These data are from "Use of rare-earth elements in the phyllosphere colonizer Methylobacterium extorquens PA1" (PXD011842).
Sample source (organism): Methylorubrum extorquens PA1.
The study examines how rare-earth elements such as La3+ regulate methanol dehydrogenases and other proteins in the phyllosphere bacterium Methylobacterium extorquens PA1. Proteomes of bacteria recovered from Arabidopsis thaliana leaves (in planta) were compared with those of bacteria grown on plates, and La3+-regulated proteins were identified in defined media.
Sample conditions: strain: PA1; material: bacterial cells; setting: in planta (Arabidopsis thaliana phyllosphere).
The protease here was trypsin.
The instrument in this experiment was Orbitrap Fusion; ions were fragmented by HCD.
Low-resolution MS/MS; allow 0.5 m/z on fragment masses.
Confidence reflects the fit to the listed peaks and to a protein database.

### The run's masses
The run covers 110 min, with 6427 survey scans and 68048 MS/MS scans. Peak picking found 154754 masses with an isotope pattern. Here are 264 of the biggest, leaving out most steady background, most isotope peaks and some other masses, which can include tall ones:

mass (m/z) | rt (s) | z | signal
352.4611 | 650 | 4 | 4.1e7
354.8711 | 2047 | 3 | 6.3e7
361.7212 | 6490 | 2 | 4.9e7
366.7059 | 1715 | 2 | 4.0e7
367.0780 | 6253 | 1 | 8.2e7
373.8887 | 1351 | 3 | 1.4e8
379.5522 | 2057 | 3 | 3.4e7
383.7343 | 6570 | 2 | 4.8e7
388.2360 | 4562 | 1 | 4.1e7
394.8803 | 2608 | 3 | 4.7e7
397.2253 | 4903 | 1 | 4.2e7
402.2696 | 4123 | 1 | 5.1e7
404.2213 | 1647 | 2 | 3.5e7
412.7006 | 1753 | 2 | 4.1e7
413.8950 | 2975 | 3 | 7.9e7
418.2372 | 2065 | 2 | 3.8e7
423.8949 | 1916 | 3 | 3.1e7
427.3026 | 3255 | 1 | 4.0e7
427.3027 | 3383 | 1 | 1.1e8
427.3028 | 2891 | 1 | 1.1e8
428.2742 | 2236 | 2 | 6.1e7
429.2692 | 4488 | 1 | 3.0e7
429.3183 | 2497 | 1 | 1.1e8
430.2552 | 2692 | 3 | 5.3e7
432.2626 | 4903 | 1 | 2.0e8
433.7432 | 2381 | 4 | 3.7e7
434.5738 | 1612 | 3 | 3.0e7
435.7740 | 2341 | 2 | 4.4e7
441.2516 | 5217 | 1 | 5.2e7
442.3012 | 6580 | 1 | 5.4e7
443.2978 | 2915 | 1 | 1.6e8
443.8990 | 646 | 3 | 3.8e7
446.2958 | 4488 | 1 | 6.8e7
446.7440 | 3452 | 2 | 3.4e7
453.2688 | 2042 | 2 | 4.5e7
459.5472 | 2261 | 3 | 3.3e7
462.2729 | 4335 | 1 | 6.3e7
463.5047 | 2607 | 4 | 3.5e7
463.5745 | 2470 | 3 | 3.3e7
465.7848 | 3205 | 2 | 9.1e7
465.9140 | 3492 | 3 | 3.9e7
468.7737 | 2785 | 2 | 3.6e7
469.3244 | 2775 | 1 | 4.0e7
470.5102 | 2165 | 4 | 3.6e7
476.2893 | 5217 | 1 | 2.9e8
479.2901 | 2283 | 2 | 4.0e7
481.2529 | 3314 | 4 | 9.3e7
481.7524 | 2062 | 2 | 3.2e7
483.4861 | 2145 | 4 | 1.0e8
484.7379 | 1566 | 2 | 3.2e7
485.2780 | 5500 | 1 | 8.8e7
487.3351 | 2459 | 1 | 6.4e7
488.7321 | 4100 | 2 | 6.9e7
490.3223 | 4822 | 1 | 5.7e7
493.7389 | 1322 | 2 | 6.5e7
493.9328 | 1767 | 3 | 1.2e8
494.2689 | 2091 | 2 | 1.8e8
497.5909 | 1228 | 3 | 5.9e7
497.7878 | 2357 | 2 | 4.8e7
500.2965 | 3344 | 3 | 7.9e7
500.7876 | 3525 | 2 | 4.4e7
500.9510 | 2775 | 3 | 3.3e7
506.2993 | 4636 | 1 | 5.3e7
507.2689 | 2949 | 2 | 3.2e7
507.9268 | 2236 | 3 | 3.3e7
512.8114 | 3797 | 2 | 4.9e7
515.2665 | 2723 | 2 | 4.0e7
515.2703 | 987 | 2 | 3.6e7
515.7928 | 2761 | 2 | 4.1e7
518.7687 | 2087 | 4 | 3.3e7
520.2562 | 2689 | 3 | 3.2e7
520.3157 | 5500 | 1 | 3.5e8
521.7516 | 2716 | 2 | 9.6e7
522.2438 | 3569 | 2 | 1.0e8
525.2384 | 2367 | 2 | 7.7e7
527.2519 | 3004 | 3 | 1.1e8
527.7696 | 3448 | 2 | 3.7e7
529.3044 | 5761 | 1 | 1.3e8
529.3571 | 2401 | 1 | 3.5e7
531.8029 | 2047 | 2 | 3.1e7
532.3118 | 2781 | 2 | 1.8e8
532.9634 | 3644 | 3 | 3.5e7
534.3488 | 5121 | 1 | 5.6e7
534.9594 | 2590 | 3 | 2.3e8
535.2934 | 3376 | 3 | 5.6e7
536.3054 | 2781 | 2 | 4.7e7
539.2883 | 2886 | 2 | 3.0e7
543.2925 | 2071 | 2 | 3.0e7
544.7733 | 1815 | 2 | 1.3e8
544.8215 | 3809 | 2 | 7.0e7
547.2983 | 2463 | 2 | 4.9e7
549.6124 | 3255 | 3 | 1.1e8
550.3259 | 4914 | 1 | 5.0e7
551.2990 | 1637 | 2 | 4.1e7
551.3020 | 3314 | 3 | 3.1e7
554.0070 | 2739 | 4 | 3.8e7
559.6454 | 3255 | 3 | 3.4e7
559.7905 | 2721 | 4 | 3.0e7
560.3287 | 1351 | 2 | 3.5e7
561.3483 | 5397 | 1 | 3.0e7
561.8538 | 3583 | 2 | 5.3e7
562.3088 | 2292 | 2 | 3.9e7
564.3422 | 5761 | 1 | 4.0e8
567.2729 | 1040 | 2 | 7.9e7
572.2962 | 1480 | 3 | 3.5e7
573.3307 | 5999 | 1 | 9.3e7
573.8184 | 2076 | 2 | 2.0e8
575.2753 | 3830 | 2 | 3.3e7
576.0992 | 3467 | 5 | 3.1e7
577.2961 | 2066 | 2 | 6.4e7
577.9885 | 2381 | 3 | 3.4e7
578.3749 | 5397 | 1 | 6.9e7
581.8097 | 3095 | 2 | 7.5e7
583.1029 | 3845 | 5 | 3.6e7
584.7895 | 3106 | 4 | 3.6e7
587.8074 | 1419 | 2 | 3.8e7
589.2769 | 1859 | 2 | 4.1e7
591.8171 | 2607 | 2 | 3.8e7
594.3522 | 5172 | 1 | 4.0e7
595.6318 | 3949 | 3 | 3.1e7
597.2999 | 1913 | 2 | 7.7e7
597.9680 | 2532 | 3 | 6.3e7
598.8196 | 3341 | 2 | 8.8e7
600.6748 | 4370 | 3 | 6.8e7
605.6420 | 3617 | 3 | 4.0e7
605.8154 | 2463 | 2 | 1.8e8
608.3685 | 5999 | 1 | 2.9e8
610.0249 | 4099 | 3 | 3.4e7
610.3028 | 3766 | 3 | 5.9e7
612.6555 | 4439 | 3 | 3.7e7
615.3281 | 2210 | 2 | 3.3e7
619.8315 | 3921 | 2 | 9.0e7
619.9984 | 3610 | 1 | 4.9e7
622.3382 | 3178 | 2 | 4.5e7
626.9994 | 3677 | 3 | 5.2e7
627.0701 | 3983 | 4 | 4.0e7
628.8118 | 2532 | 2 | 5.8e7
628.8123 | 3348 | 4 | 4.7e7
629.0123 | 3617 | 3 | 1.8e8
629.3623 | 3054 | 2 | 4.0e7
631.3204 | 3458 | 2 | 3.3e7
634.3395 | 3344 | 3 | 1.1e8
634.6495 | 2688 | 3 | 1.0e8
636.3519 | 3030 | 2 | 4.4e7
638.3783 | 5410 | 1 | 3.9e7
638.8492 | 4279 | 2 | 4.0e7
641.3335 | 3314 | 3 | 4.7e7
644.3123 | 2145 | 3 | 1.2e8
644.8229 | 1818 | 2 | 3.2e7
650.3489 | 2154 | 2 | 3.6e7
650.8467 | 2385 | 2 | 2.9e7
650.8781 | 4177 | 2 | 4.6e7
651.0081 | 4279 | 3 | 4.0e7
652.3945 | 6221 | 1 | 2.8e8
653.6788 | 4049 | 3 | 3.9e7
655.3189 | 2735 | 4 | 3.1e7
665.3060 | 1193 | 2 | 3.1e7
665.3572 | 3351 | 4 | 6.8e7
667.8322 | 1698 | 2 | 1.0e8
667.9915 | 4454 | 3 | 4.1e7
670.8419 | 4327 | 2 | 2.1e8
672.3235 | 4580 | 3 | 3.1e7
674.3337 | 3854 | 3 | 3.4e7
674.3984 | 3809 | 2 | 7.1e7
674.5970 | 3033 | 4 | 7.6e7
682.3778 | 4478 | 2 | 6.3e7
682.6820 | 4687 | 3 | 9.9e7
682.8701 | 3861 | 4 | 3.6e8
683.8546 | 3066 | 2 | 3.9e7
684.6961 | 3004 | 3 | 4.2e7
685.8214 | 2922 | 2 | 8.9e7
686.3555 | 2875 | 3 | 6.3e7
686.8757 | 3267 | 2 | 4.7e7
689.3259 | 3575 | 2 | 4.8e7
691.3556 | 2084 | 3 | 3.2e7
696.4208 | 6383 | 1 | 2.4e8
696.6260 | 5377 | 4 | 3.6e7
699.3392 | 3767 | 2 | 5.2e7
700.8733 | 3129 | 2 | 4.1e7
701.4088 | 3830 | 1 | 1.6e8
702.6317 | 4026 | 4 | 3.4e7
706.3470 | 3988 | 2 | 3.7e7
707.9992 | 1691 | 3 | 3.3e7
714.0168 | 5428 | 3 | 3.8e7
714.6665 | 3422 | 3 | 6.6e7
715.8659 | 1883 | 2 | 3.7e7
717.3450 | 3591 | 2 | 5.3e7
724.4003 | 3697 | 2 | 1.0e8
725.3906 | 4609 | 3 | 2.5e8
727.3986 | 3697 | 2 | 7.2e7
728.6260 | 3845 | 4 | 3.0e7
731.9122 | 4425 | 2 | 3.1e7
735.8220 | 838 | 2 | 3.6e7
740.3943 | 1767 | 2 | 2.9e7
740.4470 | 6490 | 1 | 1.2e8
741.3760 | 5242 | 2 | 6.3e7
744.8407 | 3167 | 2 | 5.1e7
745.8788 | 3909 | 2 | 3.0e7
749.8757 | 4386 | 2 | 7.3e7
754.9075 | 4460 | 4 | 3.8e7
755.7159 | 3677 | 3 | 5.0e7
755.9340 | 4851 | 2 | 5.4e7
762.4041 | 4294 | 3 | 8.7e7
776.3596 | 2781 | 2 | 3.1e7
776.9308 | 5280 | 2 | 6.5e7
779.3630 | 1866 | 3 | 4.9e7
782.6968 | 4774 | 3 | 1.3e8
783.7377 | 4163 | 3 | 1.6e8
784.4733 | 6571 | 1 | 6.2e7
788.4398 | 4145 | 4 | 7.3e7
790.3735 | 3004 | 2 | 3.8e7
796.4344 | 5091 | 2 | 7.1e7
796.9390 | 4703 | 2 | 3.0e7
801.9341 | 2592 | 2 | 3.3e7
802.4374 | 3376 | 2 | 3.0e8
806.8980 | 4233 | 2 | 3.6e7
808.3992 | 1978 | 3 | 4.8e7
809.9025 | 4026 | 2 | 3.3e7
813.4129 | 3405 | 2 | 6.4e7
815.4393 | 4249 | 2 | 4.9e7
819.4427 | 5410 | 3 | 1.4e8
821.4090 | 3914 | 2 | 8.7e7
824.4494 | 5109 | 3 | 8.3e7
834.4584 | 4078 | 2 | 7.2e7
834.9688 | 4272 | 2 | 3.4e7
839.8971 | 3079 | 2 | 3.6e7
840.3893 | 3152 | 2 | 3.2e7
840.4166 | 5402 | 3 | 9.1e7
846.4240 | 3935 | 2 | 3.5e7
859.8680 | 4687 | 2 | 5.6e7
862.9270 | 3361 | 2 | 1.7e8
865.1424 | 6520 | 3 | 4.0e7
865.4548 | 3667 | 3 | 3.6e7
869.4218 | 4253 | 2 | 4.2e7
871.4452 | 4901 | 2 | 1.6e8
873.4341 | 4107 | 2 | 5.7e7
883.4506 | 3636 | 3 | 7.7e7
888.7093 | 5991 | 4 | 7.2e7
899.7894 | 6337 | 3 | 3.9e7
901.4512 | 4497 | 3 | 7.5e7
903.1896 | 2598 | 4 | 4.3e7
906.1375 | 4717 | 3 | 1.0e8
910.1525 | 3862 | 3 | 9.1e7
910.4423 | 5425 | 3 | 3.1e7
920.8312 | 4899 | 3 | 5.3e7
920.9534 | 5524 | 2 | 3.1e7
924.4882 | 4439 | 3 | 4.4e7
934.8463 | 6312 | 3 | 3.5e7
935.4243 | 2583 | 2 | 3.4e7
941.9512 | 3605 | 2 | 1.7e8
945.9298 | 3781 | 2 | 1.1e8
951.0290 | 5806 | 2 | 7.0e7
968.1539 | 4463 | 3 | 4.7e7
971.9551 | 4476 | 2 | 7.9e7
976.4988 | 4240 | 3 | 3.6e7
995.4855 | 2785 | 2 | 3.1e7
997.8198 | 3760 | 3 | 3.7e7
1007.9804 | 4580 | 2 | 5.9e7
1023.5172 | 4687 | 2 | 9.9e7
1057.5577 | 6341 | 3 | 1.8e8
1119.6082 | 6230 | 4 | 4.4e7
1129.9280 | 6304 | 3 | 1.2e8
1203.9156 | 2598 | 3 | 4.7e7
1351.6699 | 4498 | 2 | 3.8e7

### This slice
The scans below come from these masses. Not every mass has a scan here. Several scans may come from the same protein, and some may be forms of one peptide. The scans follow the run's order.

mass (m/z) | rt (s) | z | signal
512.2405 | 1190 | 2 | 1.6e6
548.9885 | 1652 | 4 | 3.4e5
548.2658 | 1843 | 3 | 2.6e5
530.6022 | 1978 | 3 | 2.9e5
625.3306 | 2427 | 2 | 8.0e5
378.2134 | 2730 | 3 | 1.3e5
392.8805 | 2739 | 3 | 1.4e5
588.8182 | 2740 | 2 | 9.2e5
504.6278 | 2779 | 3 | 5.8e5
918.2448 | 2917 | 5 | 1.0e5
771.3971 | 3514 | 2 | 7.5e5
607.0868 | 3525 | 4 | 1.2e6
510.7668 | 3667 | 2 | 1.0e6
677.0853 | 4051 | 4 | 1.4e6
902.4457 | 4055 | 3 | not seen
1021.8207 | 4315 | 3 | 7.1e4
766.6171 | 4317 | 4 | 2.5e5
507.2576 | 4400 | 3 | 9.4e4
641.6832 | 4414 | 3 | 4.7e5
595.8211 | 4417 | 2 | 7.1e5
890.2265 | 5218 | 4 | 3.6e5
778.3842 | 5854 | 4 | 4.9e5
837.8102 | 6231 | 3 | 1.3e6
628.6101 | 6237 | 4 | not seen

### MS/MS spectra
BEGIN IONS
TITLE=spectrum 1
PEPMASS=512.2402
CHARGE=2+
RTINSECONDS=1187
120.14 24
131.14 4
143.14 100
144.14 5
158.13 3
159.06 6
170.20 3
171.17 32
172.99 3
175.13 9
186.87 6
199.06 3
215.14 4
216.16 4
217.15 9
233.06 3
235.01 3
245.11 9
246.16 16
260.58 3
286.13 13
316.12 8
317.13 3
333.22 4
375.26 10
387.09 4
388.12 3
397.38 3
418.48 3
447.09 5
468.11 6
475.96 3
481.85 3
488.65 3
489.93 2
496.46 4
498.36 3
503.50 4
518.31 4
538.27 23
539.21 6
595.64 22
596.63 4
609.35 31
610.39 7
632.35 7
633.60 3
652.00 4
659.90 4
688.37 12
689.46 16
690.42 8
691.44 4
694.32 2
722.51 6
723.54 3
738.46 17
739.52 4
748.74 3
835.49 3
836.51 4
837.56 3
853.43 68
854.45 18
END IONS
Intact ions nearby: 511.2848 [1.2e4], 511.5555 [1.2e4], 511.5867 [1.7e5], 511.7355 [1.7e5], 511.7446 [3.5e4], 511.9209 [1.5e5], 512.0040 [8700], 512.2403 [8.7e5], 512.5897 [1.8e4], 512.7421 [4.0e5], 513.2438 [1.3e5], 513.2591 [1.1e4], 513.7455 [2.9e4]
ID: AVDEAYEAR (0.99)
Fragment ions: 143.14 a2, 158.13 y1-17, 171.17 b2, 175.13 y1, 246.16 y2, 286.13 b3, 375.26 y3, 538.27 y4, 539.21 y4 13C, 609.35 y5, 610.39 y5 13C, 738.46 y6, 739.52 y6 13C, 835.49 y7-18, 853.43 y7, 854.45 y7 13C

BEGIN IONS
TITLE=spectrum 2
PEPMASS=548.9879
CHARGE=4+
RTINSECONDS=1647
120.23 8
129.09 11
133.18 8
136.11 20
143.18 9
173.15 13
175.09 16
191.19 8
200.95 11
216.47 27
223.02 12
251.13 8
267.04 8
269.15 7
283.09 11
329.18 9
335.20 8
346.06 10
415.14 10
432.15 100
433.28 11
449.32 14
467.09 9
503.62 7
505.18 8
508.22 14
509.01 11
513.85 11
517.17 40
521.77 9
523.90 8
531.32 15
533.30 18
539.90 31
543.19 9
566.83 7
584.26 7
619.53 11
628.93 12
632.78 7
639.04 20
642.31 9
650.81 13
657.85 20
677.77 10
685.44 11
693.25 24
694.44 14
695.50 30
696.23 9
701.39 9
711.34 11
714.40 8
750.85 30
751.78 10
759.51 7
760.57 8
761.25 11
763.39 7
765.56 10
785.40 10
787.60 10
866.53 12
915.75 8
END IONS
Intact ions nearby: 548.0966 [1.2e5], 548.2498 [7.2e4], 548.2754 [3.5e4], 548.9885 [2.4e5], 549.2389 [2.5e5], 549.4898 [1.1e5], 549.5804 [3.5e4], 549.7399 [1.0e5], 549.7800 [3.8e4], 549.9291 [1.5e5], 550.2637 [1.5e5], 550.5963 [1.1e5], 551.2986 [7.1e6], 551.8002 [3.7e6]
ID: ISYFYKHESC[Carbamidomethyl]GQC[Carbamidomethyl]TPC[Carbamidomethyl]R (0.99)
Fragment ions: 120.23 imm. F, 136.11 imm. Y, 173.15 a2, 175.09 y1, 335.20 y2, 415.14 y3-17, 432.15 y3, 433.28 y3 13C, 533.30 y4, 677.77 b11-18^2, 693.25 y5, 696.23 y11^2, 750.85 b12^2, 760.57 y12^2, 785.40 b6-17

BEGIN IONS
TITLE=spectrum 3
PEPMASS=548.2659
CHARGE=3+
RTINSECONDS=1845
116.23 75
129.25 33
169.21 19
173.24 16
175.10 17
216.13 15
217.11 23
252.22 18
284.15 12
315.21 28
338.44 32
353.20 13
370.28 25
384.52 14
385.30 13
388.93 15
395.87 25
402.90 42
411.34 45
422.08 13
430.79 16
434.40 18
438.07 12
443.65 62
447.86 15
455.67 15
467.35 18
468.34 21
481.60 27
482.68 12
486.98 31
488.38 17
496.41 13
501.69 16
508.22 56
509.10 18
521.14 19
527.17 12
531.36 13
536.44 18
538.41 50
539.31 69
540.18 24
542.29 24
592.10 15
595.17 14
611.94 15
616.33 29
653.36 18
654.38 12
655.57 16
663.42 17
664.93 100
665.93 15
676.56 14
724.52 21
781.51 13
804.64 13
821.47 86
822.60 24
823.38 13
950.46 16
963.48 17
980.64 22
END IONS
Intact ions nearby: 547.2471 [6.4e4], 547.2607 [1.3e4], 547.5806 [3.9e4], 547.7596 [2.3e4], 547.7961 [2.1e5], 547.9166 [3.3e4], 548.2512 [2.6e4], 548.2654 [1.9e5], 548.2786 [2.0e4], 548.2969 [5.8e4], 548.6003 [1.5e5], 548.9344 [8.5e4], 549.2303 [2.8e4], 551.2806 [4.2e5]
ID: QSVPSGHEPADYVTR (0.99)
Fragment ions: 175.10 y1, 216.13 b2, 315.21 b3, 338.44 b7-18^2, 411.34 y7^2, 443.65 y12^3, 486.98 b10-18^2, 538.41 y4, 539.31 b6-17, 540.18 b6-17 13C, 616.33 y11^2, 653.36 y5, 664.93 y12^2, 724.52 y6, 821.47 y7, 822.60 y7 13C, 950.46 y8

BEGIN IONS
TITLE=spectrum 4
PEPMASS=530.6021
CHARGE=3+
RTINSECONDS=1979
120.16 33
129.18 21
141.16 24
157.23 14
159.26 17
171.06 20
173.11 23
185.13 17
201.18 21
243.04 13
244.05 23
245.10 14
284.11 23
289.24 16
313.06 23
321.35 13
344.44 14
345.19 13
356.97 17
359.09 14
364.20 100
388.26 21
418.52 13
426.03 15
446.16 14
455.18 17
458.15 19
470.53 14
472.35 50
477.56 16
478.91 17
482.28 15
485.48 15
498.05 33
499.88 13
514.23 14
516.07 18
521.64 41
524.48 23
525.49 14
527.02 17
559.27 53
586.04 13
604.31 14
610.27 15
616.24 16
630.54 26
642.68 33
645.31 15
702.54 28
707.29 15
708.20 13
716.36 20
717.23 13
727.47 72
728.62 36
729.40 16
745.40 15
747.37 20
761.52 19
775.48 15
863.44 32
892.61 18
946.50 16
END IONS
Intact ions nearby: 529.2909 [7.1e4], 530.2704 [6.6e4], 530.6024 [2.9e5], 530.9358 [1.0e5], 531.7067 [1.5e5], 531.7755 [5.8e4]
ID: ADESNKAFPASPVTR (0.99)
Fragment ions: 120.16 imm. F, 364.20 y7^2, 472.35 y4, 559.27 y5, 630.54 y6, 645.31 b6, 702.54 y13^2, 716.36 b7, 727.47 y7, 728.62 y7 13C, 863.44 b8

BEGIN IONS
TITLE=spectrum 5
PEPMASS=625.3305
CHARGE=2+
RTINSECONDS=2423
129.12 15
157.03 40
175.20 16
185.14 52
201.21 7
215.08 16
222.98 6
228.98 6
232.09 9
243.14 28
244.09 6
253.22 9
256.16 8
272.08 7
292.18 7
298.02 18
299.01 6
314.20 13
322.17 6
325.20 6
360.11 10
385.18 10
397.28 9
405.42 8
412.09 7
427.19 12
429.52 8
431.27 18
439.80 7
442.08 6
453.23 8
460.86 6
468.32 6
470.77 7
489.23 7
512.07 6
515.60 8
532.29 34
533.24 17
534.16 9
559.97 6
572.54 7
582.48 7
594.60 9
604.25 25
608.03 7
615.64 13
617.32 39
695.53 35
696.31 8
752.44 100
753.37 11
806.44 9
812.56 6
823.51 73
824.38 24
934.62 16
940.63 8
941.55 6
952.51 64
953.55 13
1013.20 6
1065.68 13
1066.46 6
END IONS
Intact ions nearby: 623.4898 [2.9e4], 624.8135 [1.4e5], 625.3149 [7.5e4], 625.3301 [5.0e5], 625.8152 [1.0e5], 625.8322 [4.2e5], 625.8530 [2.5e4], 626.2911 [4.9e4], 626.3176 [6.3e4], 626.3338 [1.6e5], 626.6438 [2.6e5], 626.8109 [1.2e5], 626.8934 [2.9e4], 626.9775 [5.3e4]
ID: ALIEAGYTAQGR (0.99)
Fragment ions: 157.03 a2 or y1-18, 175.20 y1, 185.14 b2, 215.08 y2-17, 232.09 y2, 360.11 y3, 427.19 b4, 431.27 y4, 532.29 y5, 695.53 y6, 752.44 y7, 753.37 y7 13C, 806.44 y8-17, 823.51 y8, 824.38 y8 13C, 952.51 y9, 953.55 y9 13C, 1065.68 y10

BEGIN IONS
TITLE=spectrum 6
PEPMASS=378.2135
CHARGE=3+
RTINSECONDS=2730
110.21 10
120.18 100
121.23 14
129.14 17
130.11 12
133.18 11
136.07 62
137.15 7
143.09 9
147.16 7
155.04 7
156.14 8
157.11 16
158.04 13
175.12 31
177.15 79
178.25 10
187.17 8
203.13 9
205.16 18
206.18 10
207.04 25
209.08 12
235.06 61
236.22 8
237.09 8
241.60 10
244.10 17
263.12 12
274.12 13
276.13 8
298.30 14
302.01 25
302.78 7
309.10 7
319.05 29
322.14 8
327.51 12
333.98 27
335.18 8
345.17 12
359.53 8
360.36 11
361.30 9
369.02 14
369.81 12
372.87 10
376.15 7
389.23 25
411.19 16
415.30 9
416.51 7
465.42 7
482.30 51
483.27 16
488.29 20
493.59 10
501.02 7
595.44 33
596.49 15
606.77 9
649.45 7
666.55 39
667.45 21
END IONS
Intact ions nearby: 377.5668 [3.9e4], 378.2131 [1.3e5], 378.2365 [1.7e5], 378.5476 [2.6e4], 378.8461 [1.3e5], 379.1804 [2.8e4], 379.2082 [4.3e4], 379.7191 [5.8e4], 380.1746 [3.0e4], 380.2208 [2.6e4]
ID: GFVYAIAHVR (0.99)
Fragment ions: 110.21 imm. H, 120.18 imm. F, 136.07 imm. Y, 157.11 y1-18, 175.12 y1, 177.15 a2, 187.17 b2-18, 205.16 b2, 274.12 y2, 276.13 a3, 298.30 y5^2, 333.98 y6^2, 411.19 y3, 415.30 y7^2, 482.30 y4, 483.27 y4 13C, 595.44 y5, 596.49 y5 13C, 649.45 y6-17, 666.55 y6, 667.45 y6 13C

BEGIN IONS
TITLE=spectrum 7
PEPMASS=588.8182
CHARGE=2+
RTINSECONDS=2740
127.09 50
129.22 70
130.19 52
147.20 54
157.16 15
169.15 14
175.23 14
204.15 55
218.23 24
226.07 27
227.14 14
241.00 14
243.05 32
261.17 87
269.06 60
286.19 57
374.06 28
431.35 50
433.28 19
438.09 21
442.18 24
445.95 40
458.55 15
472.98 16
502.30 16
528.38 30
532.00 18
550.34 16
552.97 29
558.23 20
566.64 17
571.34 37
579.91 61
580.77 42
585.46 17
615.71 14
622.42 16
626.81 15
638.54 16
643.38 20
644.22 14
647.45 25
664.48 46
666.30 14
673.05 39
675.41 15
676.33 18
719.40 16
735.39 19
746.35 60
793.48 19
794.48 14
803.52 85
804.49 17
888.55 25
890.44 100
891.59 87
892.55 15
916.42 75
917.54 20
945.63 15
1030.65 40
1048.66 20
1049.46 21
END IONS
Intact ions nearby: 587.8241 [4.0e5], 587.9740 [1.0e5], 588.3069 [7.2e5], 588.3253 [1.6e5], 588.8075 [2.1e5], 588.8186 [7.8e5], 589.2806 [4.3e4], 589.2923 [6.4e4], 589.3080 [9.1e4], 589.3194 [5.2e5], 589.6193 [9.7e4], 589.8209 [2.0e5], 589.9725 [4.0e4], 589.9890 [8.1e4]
ID: RGGAWFAGLGGK (0.99)
Fragment ions: 129.22 a1 or y1-18, 147.20 y1, 204.15 y2, 243.05 a3 or y3-18, 261.17 y3, 374.06 y4 or b7^2, 431.35 y5, 502.30 y6, 528.38 b5, 579.91 prec-18^2, 675.41 b6, 746.35 b7, 803.52 b8, 804.49 b8 13C, 888.55 a9 or y9-18, 916.42 b9, 917.54 b9 13C, 1030.65 b11

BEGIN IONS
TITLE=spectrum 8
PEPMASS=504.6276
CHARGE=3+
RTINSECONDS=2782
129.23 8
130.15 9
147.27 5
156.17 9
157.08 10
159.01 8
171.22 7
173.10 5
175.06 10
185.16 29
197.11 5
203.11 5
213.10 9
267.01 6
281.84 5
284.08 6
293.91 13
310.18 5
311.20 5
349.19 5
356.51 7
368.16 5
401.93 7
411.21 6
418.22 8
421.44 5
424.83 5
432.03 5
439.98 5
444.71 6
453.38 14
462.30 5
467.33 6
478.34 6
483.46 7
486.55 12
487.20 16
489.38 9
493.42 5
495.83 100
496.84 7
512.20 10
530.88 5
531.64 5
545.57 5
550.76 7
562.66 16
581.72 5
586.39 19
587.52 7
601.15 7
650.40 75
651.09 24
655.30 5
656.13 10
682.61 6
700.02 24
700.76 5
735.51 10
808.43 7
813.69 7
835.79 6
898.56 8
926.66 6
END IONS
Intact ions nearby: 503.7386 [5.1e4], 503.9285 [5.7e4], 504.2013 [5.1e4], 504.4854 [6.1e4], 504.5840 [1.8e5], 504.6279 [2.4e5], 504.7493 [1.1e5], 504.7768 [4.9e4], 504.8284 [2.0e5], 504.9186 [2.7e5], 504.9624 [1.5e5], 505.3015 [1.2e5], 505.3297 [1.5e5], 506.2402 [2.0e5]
ID: LVAERPFLPAATAR (0.99)
Fragment ions: 157.08 y1-18, 175.06 y1, 185.16 a2, 213.10 b2, 293.91 y6^2, 418.22 y4, 489.38 y5, 512.20 b9^2, 586.39 y6, 587.52 y6 13C, 650.40 y12^2, 700.02 y13^2, 926.66 b8

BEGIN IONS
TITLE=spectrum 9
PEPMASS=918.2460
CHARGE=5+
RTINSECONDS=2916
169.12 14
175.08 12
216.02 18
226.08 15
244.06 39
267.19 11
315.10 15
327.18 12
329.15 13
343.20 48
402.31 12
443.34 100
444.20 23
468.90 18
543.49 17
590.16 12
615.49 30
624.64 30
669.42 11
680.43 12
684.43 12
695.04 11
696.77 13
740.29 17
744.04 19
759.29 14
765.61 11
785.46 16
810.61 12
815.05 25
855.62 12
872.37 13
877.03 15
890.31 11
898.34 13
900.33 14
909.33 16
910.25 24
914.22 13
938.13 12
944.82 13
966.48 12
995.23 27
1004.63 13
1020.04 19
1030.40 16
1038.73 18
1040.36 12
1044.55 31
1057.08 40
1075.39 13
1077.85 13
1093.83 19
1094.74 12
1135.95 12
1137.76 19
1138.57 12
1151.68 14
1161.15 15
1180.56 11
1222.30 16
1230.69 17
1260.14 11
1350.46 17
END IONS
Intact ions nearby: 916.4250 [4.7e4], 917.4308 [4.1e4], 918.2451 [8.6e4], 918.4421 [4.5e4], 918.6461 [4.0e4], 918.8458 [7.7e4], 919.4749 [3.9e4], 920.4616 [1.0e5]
ID: not identified

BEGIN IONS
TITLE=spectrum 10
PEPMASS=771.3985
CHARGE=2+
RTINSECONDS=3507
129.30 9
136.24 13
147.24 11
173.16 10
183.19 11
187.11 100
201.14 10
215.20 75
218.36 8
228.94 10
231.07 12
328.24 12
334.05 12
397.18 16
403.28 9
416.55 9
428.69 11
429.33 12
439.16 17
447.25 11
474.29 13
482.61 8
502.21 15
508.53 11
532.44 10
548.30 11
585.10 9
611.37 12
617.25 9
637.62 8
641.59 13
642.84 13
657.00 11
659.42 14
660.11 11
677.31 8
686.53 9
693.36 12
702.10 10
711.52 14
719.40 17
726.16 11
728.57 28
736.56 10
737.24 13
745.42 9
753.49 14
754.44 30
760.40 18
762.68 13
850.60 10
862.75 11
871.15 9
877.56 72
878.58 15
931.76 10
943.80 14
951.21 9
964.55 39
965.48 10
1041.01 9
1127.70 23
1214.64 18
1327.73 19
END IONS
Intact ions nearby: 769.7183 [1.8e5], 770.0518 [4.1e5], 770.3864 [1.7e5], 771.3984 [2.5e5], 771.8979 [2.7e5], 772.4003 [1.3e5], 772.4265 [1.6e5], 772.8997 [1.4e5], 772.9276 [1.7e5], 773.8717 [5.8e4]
ID: TILSYSPYDNVAAK (0.99)
Fragment ions: 136.24 imm. Y, 147.24 y1, 187.11 a2, 215.20 b2, 218.36 y2, 328.24 b3, 617.25 y6, 762.68 prec-18^2, 877.56 y8, 878.58 y8 13C, 964.55 y9, 965.48 y9 13C, 1127.70 y10, 1214.64 y11, 1327.73 y12

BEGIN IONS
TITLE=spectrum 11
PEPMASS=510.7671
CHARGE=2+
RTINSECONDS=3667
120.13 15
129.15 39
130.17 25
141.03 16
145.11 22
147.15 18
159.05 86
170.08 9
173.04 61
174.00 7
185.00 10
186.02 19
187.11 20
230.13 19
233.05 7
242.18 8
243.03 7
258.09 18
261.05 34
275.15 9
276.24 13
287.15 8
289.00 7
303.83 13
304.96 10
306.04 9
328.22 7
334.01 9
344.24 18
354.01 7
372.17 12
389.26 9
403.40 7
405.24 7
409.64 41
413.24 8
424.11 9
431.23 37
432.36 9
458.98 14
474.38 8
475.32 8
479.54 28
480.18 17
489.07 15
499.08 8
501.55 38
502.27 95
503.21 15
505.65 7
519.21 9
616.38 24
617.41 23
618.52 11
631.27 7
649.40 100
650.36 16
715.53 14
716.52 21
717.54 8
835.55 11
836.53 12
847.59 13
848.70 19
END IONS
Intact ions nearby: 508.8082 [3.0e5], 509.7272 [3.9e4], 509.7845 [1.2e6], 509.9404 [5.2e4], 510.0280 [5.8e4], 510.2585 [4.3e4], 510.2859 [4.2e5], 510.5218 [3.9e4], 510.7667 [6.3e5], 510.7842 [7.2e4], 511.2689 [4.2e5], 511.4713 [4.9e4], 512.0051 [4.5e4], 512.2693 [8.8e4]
Compared with scan 7, the neutral mass is about 156.10 Da lighter. Shared peaks include scan 7's y1, y3, y5 and y6. Shifted by that mass: that scan's b5 to 372.17 (b4 here), b6 to 519.21 (b5 here).
ID: GGAWFAGLGGK (0.99)
Fragment ions: 120.13 imm. F, 129.15 y1-18, 147.15 y1, 159.05 imm. W, 186.02 b3, 187.11 y2-17, 261.05 y3, 344.24 a4, 354.01 b4-18, 372.17 b4, 413.24 y5-18, 431.23 y5, 432.36 y5 13C, 501.55 prec-18^2, 502.27 y6, 503.21 y6 13C, 519.21 b5, 631.27 y7-18, 649.40 y7, 650.36 y7 13C, 835.55 y8

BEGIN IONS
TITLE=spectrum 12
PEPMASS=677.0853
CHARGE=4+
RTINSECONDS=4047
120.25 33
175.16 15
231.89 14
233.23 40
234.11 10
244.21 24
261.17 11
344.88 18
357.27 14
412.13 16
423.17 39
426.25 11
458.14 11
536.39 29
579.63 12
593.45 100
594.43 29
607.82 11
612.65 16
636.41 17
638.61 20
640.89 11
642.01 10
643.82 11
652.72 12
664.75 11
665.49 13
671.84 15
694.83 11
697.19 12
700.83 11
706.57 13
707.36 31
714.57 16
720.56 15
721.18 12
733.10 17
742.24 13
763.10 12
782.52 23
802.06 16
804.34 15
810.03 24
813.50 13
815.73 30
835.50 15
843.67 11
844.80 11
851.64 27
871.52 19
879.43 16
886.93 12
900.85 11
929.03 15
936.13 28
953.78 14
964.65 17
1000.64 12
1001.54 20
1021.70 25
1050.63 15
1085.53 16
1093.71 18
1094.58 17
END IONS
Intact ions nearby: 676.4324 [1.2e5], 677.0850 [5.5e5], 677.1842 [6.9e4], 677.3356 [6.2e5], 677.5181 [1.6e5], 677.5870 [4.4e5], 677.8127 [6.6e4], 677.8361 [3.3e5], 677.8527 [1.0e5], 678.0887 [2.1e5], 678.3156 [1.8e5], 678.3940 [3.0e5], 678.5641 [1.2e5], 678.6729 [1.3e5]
ID: LFC[Carbamidomethyl]VSGHVNKPC[Carbamidomethyl]NVEEELGITFR (0.99)
Fragment ions: 120.25 imm. F, 175.16 y1, 233.23 a2, 261.17 b2, 423.17 y3, 536.39 y4, 593.45 y5, 594.43 y5 13C, 700.83 b12^2 or y18^3, 706.57 y6, 782.52 y13^2, 815.73 y21^3, 835.50 y7, 871.52 b15^2, 936.13 b16^2, 964.65 y8, 1000.64 b17^2, 1021.70 y17^2, 1085.53 b19^2, 1093.71 y9 or y19^2

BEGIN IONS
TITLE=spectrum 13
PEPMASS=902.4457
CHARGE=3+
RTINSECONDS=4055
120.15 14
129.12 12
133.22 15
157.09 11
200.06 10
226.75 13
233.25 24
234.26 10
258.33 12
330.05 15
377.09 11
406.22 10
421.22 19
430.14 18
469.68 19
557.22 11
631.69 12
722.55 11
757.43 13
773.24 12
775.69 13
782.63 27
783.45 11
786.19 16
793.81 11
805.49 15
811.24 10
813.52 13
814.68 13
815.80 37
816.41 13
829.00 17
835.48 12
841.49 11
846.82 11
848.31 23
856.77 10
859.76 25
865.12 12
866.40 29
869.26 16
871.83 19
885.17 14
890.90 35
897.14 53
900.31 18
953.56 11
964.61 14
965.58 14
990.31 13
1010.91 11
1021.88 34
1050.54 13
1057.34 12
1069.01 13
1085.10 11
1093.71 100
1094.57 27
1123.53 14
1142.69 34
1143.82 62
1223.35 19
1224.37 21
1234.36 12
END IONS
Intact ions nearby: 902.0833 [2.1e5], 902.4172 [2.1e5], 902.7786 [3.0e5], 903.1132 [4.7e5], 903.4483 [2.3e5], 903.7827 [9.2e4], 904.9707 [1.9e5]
The same neutral mass as scan 12, in a different charge state and at about the same time. The peaks in common include scan 12's b15^2, y7, y8, y13^2, y17^2 and y21^3.
ID: LFC[Carbamidomethyl]VSGHVNKPC[Carbamidomethyl]NVEEELGITFR (0.99)
Fragment ions: 120.15 imm. F, 157.09 y1-18, 233.25 a2, 406.22 y3-17, 421.22 b3, 757.43 b13^2, 782.63 y13^2, 815.80 y21^3, 835.48 y7, 846.82 y14^2, 865.12 y22^3, 871.83 b15^2, 900.31 b8, 964.61 y8, 1021.88 y17^2, 1057.34 b18^2, 1093.71 y9 or y19^2, 1223.35 y21^2

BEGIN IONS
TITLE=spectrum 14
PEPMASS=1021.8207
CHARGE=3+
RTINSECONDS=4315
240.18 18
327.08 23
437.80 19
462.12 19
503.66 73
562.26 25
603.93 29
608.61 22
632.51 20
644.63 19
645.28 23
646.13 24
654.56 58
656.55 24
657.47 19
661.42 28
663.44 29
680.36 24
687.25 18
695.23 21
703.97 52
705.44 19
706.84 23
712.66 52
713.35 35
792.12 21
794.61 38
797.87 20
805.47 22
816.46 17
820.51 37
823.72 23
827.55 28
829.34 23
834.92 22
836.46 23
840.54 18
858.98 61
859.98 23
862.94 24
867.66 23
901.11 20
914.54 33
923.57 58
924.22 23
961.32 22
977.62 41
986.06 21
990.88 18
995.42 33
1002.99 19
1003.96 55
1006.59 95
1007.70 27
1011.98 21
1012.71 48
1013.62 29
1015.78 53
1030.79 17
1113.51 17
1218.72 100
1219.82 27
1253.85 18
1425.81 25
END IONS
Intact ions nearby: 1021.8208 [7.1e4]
ID: HRLGTDQ[Deamidated]AQDTTVYEEPDPGFFVNIGR (0.50) / HRLGTDQAQ[Deamidated]DTTVYEEPDPGFFVNIGR (0.35)
Fragment ions, assuming the first: 562.26 b10^2, 663.44 b12^2 or b6-17, 680.36 b6, 703.97 b13-18^2, 705.44 y6, 712.66 b13^2, 794.61 b14^2, 820.51 y14^2, 858.98 b15^2, 914.54 b16-18^2, 923.57 b16^2, 1006.59 y9, 1007.70 y9 13C, 1015.78 prec-18^3, 1218.72 y11, 1219.82 y11 13C, 1253.85 b22^2

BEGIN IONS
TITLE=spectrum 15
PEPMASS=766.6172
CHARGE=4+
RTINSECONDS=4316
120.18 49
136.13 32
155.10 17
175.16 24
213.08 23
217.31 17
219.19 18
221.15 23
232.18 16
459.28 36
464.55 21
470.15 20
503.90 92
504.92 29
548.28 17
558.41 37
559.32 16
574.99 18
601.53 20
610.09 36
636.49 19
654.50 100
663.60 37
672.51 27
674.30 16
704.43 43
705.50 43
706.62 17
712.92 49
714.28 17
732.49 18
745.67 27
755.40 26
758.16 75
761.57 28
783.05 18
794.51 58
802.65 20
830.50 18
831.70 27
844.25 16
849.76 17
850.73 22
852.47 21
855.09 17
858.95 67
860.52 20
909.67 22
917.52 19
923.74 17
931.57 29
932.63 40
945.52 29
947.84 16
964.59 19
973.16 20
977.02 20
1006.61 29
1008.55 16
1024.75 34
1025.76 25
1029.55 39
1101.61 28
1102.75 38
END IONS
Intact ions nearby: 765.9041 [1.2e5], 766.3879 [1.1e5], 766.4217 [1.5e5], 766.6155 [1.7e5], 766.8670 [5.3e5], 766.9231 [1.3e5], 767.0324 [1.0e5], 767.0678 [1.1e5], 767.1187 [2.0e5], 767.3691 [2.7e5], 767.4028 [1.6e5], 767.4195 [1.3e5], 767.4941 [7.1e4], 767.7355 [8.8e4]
ID: HRLGTDQAQ[Deamidated]DTTVYEEPDPGFFVNIGR (0.55) / HRLGTDQ[Deamidated]AQDTTVYEEPDPGFFVNIGR (0.35)
Fragment ions, assuming the first: 120.18 imm. F, 136.13 imm. Y, 175.16 y1, 232.18 y2, 459.28 y4, 503.90 y9^2, 548.28 b5-17, 558.41 y5, 559.32 y5 13C, 610.09 y11^2, 663.60 b12^2, 712.92 b13^2, 794.51 b14^2, 852.47 y7, 858.95 b15^2, 909.67 y8, 923.74 b16^2, 1006.61 y9, 1008.55 b9, 1029.55 b18^2

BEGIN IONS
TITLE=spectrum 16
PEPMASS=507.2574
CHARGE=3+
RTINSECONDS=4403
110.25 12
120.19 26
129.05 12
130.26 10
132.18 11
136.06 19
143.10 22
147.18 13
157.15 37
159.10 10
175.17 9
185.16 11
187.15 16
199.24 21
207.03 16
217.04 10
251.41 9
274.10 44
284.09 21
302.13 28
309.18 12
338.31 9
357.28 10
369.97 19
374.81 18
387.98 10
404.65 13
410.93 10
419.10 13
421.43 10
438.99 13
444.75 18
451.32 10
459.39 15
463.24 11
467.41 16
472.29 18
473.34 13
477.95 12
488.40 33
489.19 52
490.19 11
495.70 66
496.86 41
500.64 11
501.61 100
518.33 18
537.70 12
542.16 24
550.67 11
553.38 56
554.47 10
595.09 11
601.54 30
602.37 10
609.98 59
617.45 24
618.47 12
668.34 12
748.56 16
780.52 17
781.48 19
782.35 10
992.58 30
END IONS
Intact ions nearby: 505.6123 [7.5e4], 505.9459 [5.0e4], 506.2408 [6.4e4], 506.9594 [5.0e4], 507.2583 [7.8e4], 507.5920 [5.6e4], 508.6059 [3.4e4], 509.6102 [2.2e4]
ID: DWIIDEMKGSGLR (0.99)
Fragment ions: 157.15 y1-18, 159.10 imm. W, 175.17 y1, 274.10 a2, 284.09 b2-18, 302.13 b2, 309.18 y6^2, 374.81 y7^2, 472.29 y5-17, 489.19 y5, 490.19 y5 13C, 501.61 prec-18^3, 553.38 y10^2, 609.98 y11^2, 617.45 y6, 618.47 y6 13C, 748.56 y7, 992.58 y9

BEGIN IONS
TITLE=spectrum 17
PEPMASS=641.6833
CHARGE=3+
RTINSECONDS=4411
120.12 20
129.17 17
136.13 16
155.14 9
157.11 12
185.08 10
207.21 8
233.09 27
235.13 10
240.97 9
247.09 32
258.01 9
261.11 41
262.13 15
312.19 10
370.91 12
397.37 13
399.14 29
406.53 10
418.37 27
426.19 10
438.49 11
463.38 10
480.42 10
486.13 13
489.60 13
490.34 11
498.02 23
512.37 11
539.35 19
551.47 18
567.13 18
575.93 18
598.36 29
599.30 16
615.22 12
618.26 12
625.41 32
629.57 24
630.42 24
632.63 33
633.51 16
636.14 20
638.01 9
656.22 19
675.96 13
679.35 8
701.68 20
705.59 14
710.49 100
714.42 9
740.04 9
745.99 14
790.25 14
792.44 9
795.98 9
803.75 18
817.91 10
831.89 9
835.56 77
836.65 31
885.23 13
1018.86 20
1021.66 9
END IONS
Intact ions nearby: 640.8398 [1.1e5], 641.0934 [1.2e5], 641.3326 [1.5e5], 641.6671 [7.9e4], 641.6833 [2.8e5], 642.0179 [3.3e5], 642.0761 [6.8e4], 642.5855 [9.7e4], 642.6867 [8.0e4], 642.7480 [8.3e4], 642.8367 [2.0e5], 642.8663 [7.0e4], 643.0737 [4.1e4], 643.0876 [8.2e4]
ID: LFATAPDGESVPISLLHR (0.99)
Fragment ions: 120.12 imm. F, 261.11 b2, 312.19 y2, 575.93 y10^2, 625.41 y5, 710.49 y13^2, 745.99 y14^2, 831.89 y16^2, 835.56 y7, 836.65 y7 13C, 1021.66 y9

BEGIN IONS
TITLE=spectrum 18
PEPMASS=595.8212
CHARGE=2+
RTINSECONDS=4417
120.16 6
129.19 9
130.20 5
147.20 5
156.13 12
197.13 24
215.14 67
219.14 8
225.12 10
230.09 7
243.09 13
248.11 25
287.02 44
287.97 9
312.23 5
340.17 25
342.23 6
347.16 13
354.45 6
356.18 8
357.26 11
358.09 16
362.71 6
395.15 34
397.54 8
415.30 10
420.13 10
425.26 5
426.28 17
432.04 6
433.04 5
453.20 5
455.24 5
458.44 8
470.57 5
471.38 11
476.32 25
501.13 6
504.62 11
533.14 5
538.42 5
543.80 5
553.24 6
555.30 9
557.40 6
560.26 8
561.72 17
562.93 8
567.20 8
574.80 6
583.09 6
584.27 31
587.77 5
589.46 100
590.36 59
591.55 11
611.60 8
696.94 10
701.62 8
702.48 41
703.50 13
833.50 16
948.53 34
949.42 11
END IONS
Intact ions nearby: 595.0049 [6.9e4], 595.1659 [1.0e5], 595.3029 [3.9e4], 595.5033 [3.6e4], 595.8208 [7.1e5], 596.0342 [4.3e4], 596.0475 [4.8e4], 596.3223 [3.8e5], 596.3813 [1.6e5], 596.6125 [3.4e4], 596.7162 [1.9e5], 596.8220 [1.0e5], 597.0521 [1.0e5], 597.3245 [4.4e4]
ID: EIDMLLEVTK (0.99)
Fragment ions: 129.19 y1-18, 147.20 y1, 215.14 a2, 225.12 b2-18, 230.09 y2-18, 243.09 b2, 248.11 y2, 340.17 b3-18, 347.16 y3, 358.09 b3, 471.38 b4-18, 476.32 y4, 584.27 b5-18, 589.46 y5, 702.48 y6, 703.50 y6 13C, 833.50 y7, 948.53 y8, 949.42 y8 13C

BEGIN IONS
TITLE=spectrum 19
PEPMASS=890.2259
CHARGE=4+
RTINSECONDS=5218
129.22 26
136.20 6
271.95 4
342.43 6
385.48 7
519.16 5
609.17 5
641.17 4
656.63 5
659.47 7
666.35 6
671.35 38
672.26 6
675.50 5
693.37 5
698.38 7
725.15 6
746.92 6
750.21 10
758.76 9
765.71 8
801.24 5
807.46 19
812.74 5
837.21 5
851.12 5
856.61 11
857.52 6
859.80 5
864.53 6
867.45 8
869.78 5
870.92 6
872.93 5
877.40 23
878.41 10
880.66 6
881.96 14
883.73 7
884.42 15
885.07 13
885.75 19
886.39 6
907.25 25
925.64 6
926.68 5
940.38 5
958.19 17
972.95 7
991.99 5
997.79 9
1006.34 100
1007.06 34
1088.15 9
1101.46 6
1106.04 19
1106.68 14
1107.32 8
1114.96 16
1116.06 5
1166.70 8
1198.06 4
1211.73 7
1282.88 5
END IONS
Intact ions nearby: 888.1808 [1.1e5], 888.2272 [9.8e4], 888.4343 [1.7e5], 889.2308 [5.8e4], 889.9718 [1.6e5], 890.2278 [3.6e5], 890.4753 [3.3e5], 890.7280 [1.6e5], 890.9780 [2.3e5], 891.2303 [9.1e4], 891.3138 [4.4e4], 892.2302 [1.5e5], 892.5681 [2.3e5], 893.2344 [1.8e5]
ID: LKPPFPANMGLYGC[Carbamidomethyl]PTTVNNVESIAVAGTILRR isolated at M+1 (0.70) / LKPPFPANMGLYGC[Carbamidomethyl]PTTVNN[Deamidated]VESIAVAGTILRR (0.10) / LKPPFPANMGLYGC[Carbamidomethyl]PTTVN[Deamidated]NVESIAVAGTILRR (0.10)
Fragment ions, assuming the first: 136.20 imm. Y, 671.35 y19^3, 698.38 y6-17, 750.21 y14^2, 807.46 y15^2, 856.61 y16^2, 872.93 b16^2, 907.25 y17^2, 972.95 b18^2, 1006.34 y19^2, 1114.96 y21^2, 1166.70 b11

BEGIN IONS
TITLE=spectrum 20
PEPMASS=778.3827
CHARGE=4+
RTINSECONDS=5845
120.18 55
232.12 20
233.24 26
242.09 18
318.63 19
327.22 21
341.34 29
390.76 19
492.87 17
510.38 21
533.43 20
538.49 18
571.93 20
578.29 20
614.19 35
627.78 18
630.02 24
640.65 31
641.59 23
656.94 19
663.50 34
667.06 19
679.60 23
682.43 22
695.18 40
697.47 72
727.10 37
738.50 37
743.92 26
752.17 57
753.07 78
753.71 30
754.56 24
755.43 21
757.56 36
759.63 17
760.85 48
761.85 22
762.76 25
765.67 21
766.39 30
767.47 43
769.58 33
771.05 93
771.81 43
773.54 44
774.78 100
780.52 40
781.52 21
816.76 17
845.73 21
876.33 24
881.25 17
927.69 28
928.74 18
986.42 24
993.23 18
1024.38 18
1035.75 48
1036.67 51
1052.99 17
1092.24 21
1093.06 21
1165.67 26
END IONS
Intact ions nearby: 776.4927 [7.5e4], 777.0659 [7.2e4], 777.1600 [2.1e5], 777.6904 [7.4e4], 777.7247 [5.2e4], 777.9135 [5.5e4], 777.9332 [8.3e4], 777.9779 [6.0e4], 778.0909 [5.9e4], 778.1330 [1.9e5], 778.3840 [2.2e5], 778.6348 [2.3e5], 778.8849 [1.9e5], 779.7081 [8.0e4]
ID: unknown

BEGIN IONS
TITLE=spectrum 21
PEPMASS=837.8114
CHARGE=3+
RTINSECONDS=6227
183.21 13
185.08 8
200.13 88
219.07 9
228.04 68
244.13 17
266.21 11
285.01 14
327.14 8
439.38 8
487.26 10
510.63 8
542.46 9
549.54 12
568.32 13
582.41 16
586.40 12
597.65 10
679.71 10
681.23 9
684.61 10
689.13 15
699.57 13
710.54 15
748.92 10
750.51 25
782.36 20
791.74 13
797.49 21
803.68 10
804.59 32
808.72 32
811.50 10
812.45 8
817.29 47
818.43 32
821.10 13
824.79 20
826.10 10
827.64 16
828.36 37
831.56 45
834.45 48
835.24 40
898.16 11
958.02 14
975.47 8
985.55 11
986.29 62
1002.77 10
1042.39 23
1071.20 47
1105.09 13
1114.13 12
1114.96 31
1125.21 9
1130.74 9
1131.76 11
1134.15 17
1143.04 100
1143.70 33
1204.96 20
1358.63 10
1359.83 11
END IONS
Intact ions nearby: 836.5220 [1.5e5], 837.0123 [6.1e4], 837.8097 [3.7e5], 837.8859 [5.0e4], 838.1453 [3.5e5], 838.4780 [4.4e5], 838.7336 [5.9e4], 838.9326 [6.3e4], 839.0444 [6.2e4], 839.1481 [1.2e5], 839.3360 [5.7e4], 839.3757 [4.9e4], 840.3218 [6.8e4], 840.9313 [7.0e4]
ID: NLGSGLGTAAVIVLDKSTDIVGAIAR (0.90)
Fragment ions: 200.13 a2, 228.04 b2, 244.13 y5^2, 285.01 b3, 487.26 y5, 542.46 b6, 568.32 y6-18 or b13-18^2, 586.40 y6, 699.57 y7, 797.49 y8-17, 985.55 y20^2 or y10-17, 1002.77 y10, 1042.39 y21^2, 1114.13 y23^2, 1130.74 y11, 1143.04 y24^2, 1358.63 y13

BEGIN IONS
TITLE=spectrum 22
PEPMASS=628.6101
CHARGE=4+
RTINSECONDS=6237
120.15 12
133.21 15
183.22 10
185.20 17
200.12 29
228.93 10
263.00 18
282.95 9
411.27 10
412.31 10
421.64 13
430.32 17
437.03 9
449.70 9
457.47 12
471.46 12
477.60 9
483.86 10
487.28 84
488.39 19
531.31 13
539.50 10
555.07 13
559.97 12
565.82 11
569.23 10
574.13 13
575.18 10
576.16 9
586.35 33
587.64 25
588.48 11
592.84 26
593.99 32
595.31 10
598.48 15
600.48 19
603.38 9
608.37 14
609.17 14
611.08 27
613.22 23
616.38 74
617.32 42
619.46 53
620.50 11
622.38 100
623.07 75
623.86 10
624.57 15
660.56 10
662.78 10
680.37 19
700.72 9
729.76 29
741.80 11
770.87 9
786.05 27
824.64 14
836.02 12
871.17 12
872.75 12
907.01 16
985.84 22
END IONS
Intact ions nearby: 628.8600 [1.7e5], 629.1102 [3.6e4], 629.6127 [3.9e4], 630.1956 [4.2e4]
ID: NLGSGLGTAAVIVLDKSTDIVGAIAR (0.90)
Fragment ions: 200.12 a2, 411.27 b5-18, 412.31 y4-18 or b5-17, 430.32 y4, 487.28 y5, 488.39 y5 13C, 586.35 y6, 729.76 y14^2, 786.05 y15^2, 871.17 y17^2, 907.01 b19^2 or y18^2, 985.84 y20^2

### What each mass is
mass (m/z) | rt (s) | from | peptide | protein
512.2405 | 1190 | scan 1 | AVDEAYEAR | nuoF
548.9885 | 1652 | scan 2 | ISYFYKHESC[Carbamidomethyl]GQC[Carbamidomethyl]TPC[Carbamidomethyl]R | nuoF
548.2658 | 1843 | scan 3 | QSVPSGHEPADYVTR | Oligopeptidase B (B7L0C3)
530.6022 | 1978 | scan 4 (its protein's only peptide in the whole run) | ADESNKAFPASPVTR | DUF1275 domain-containing protein (A0A1P8QS79) (rests on one peptide)
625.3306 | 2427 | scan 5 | ALIEAGYTAQGR | Oligopeptidase B (B7L0C3)
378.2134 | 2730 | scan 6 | GFVYAIAHVR | Oligopeptidase B (B7L0C3)
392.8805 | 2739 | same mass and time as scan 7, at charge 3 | RGGAWFAGLGGK | nuoF
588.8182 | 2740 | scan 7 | RGGAWFAGLGGK | nuoF
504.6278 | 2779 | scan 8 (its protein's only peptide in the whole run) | LVAERPFLPAATAR | glpD (rests on one peptide)
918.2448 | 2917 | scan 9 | unlabelled | -
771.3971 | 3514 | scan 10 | TILSYSPYDNVAAK | Oligopeptidase B (B7L0C3)
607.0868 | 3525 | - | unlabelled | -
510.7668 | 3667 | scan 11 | GGAWFAGLGGK | nuoF
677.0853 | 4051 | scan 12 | LFC[Carbamidomethyl]VSGHVNKPC[Carbamidomethyl]NVEEELGITFR | nuoF
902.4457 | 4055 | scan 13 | LFC[Carbamidomethyl]VSGHVNKPC[Carbamidomethyl]NVEEELGITFR | nuoF
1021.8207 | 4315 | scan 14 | HRLGTDQ[Deamidated]AQDTTVYEEPDPGFFVNIGR (site uncertain) | Oligopeptidase B (B7L0C3)
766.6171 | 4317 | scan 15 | HRLGTDQAQ[Deamidated]DTTVYEEPDPGFFVNIGR (site uncertain) | Oligopeptidase B (B7L0C3)
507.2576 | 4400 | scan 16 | DWIIDEMKGSGLR | nuoF
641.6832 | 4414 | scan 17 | LFATAPDGESVPISLLHR | Oligopeptidase B (B7L0C3)
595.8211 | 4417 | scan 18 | EIDMLLEVTK | nuoF
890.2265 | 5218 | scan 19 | LKPPFPANMGLYGC[Carbamidomethyl]PTTVNNVESIAVAGTILRR isolated at M+1 (uncertain) | nuoF
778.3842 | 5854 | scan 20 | unlabelled | -
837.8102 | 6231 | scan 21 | NLGSGLGTAAVIVLDKSTDIVGAIAR | nuoF
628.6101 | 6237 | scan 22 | NLGSGLGTAAVIVLDKSTDIVGAIAR | nuoF

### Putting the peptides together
- Scans 1, 2, 7, 11, 12, 13, 16, 18, 19, 21 and 22: 9 peptides of NADH-quinone oxidoreductase subunit F (nuoF, A0AAX3WMA2, Methylorubrum extorquens). These scans cover residues 41-53, 139-147, 191-234, 241-263, 310-352 and 374-383 of its 433 residues.
- Scans 3, 5, 6, 10, 14, 15 and 17: 6 peptides of Oligopeptidase B (Mchl_0465, B7L0C3, Methylorubrum extorquens). These scans cover residues 232-258, 434-448, 450-467, 505-514, 545-556 and 623-636 of its 715 residues.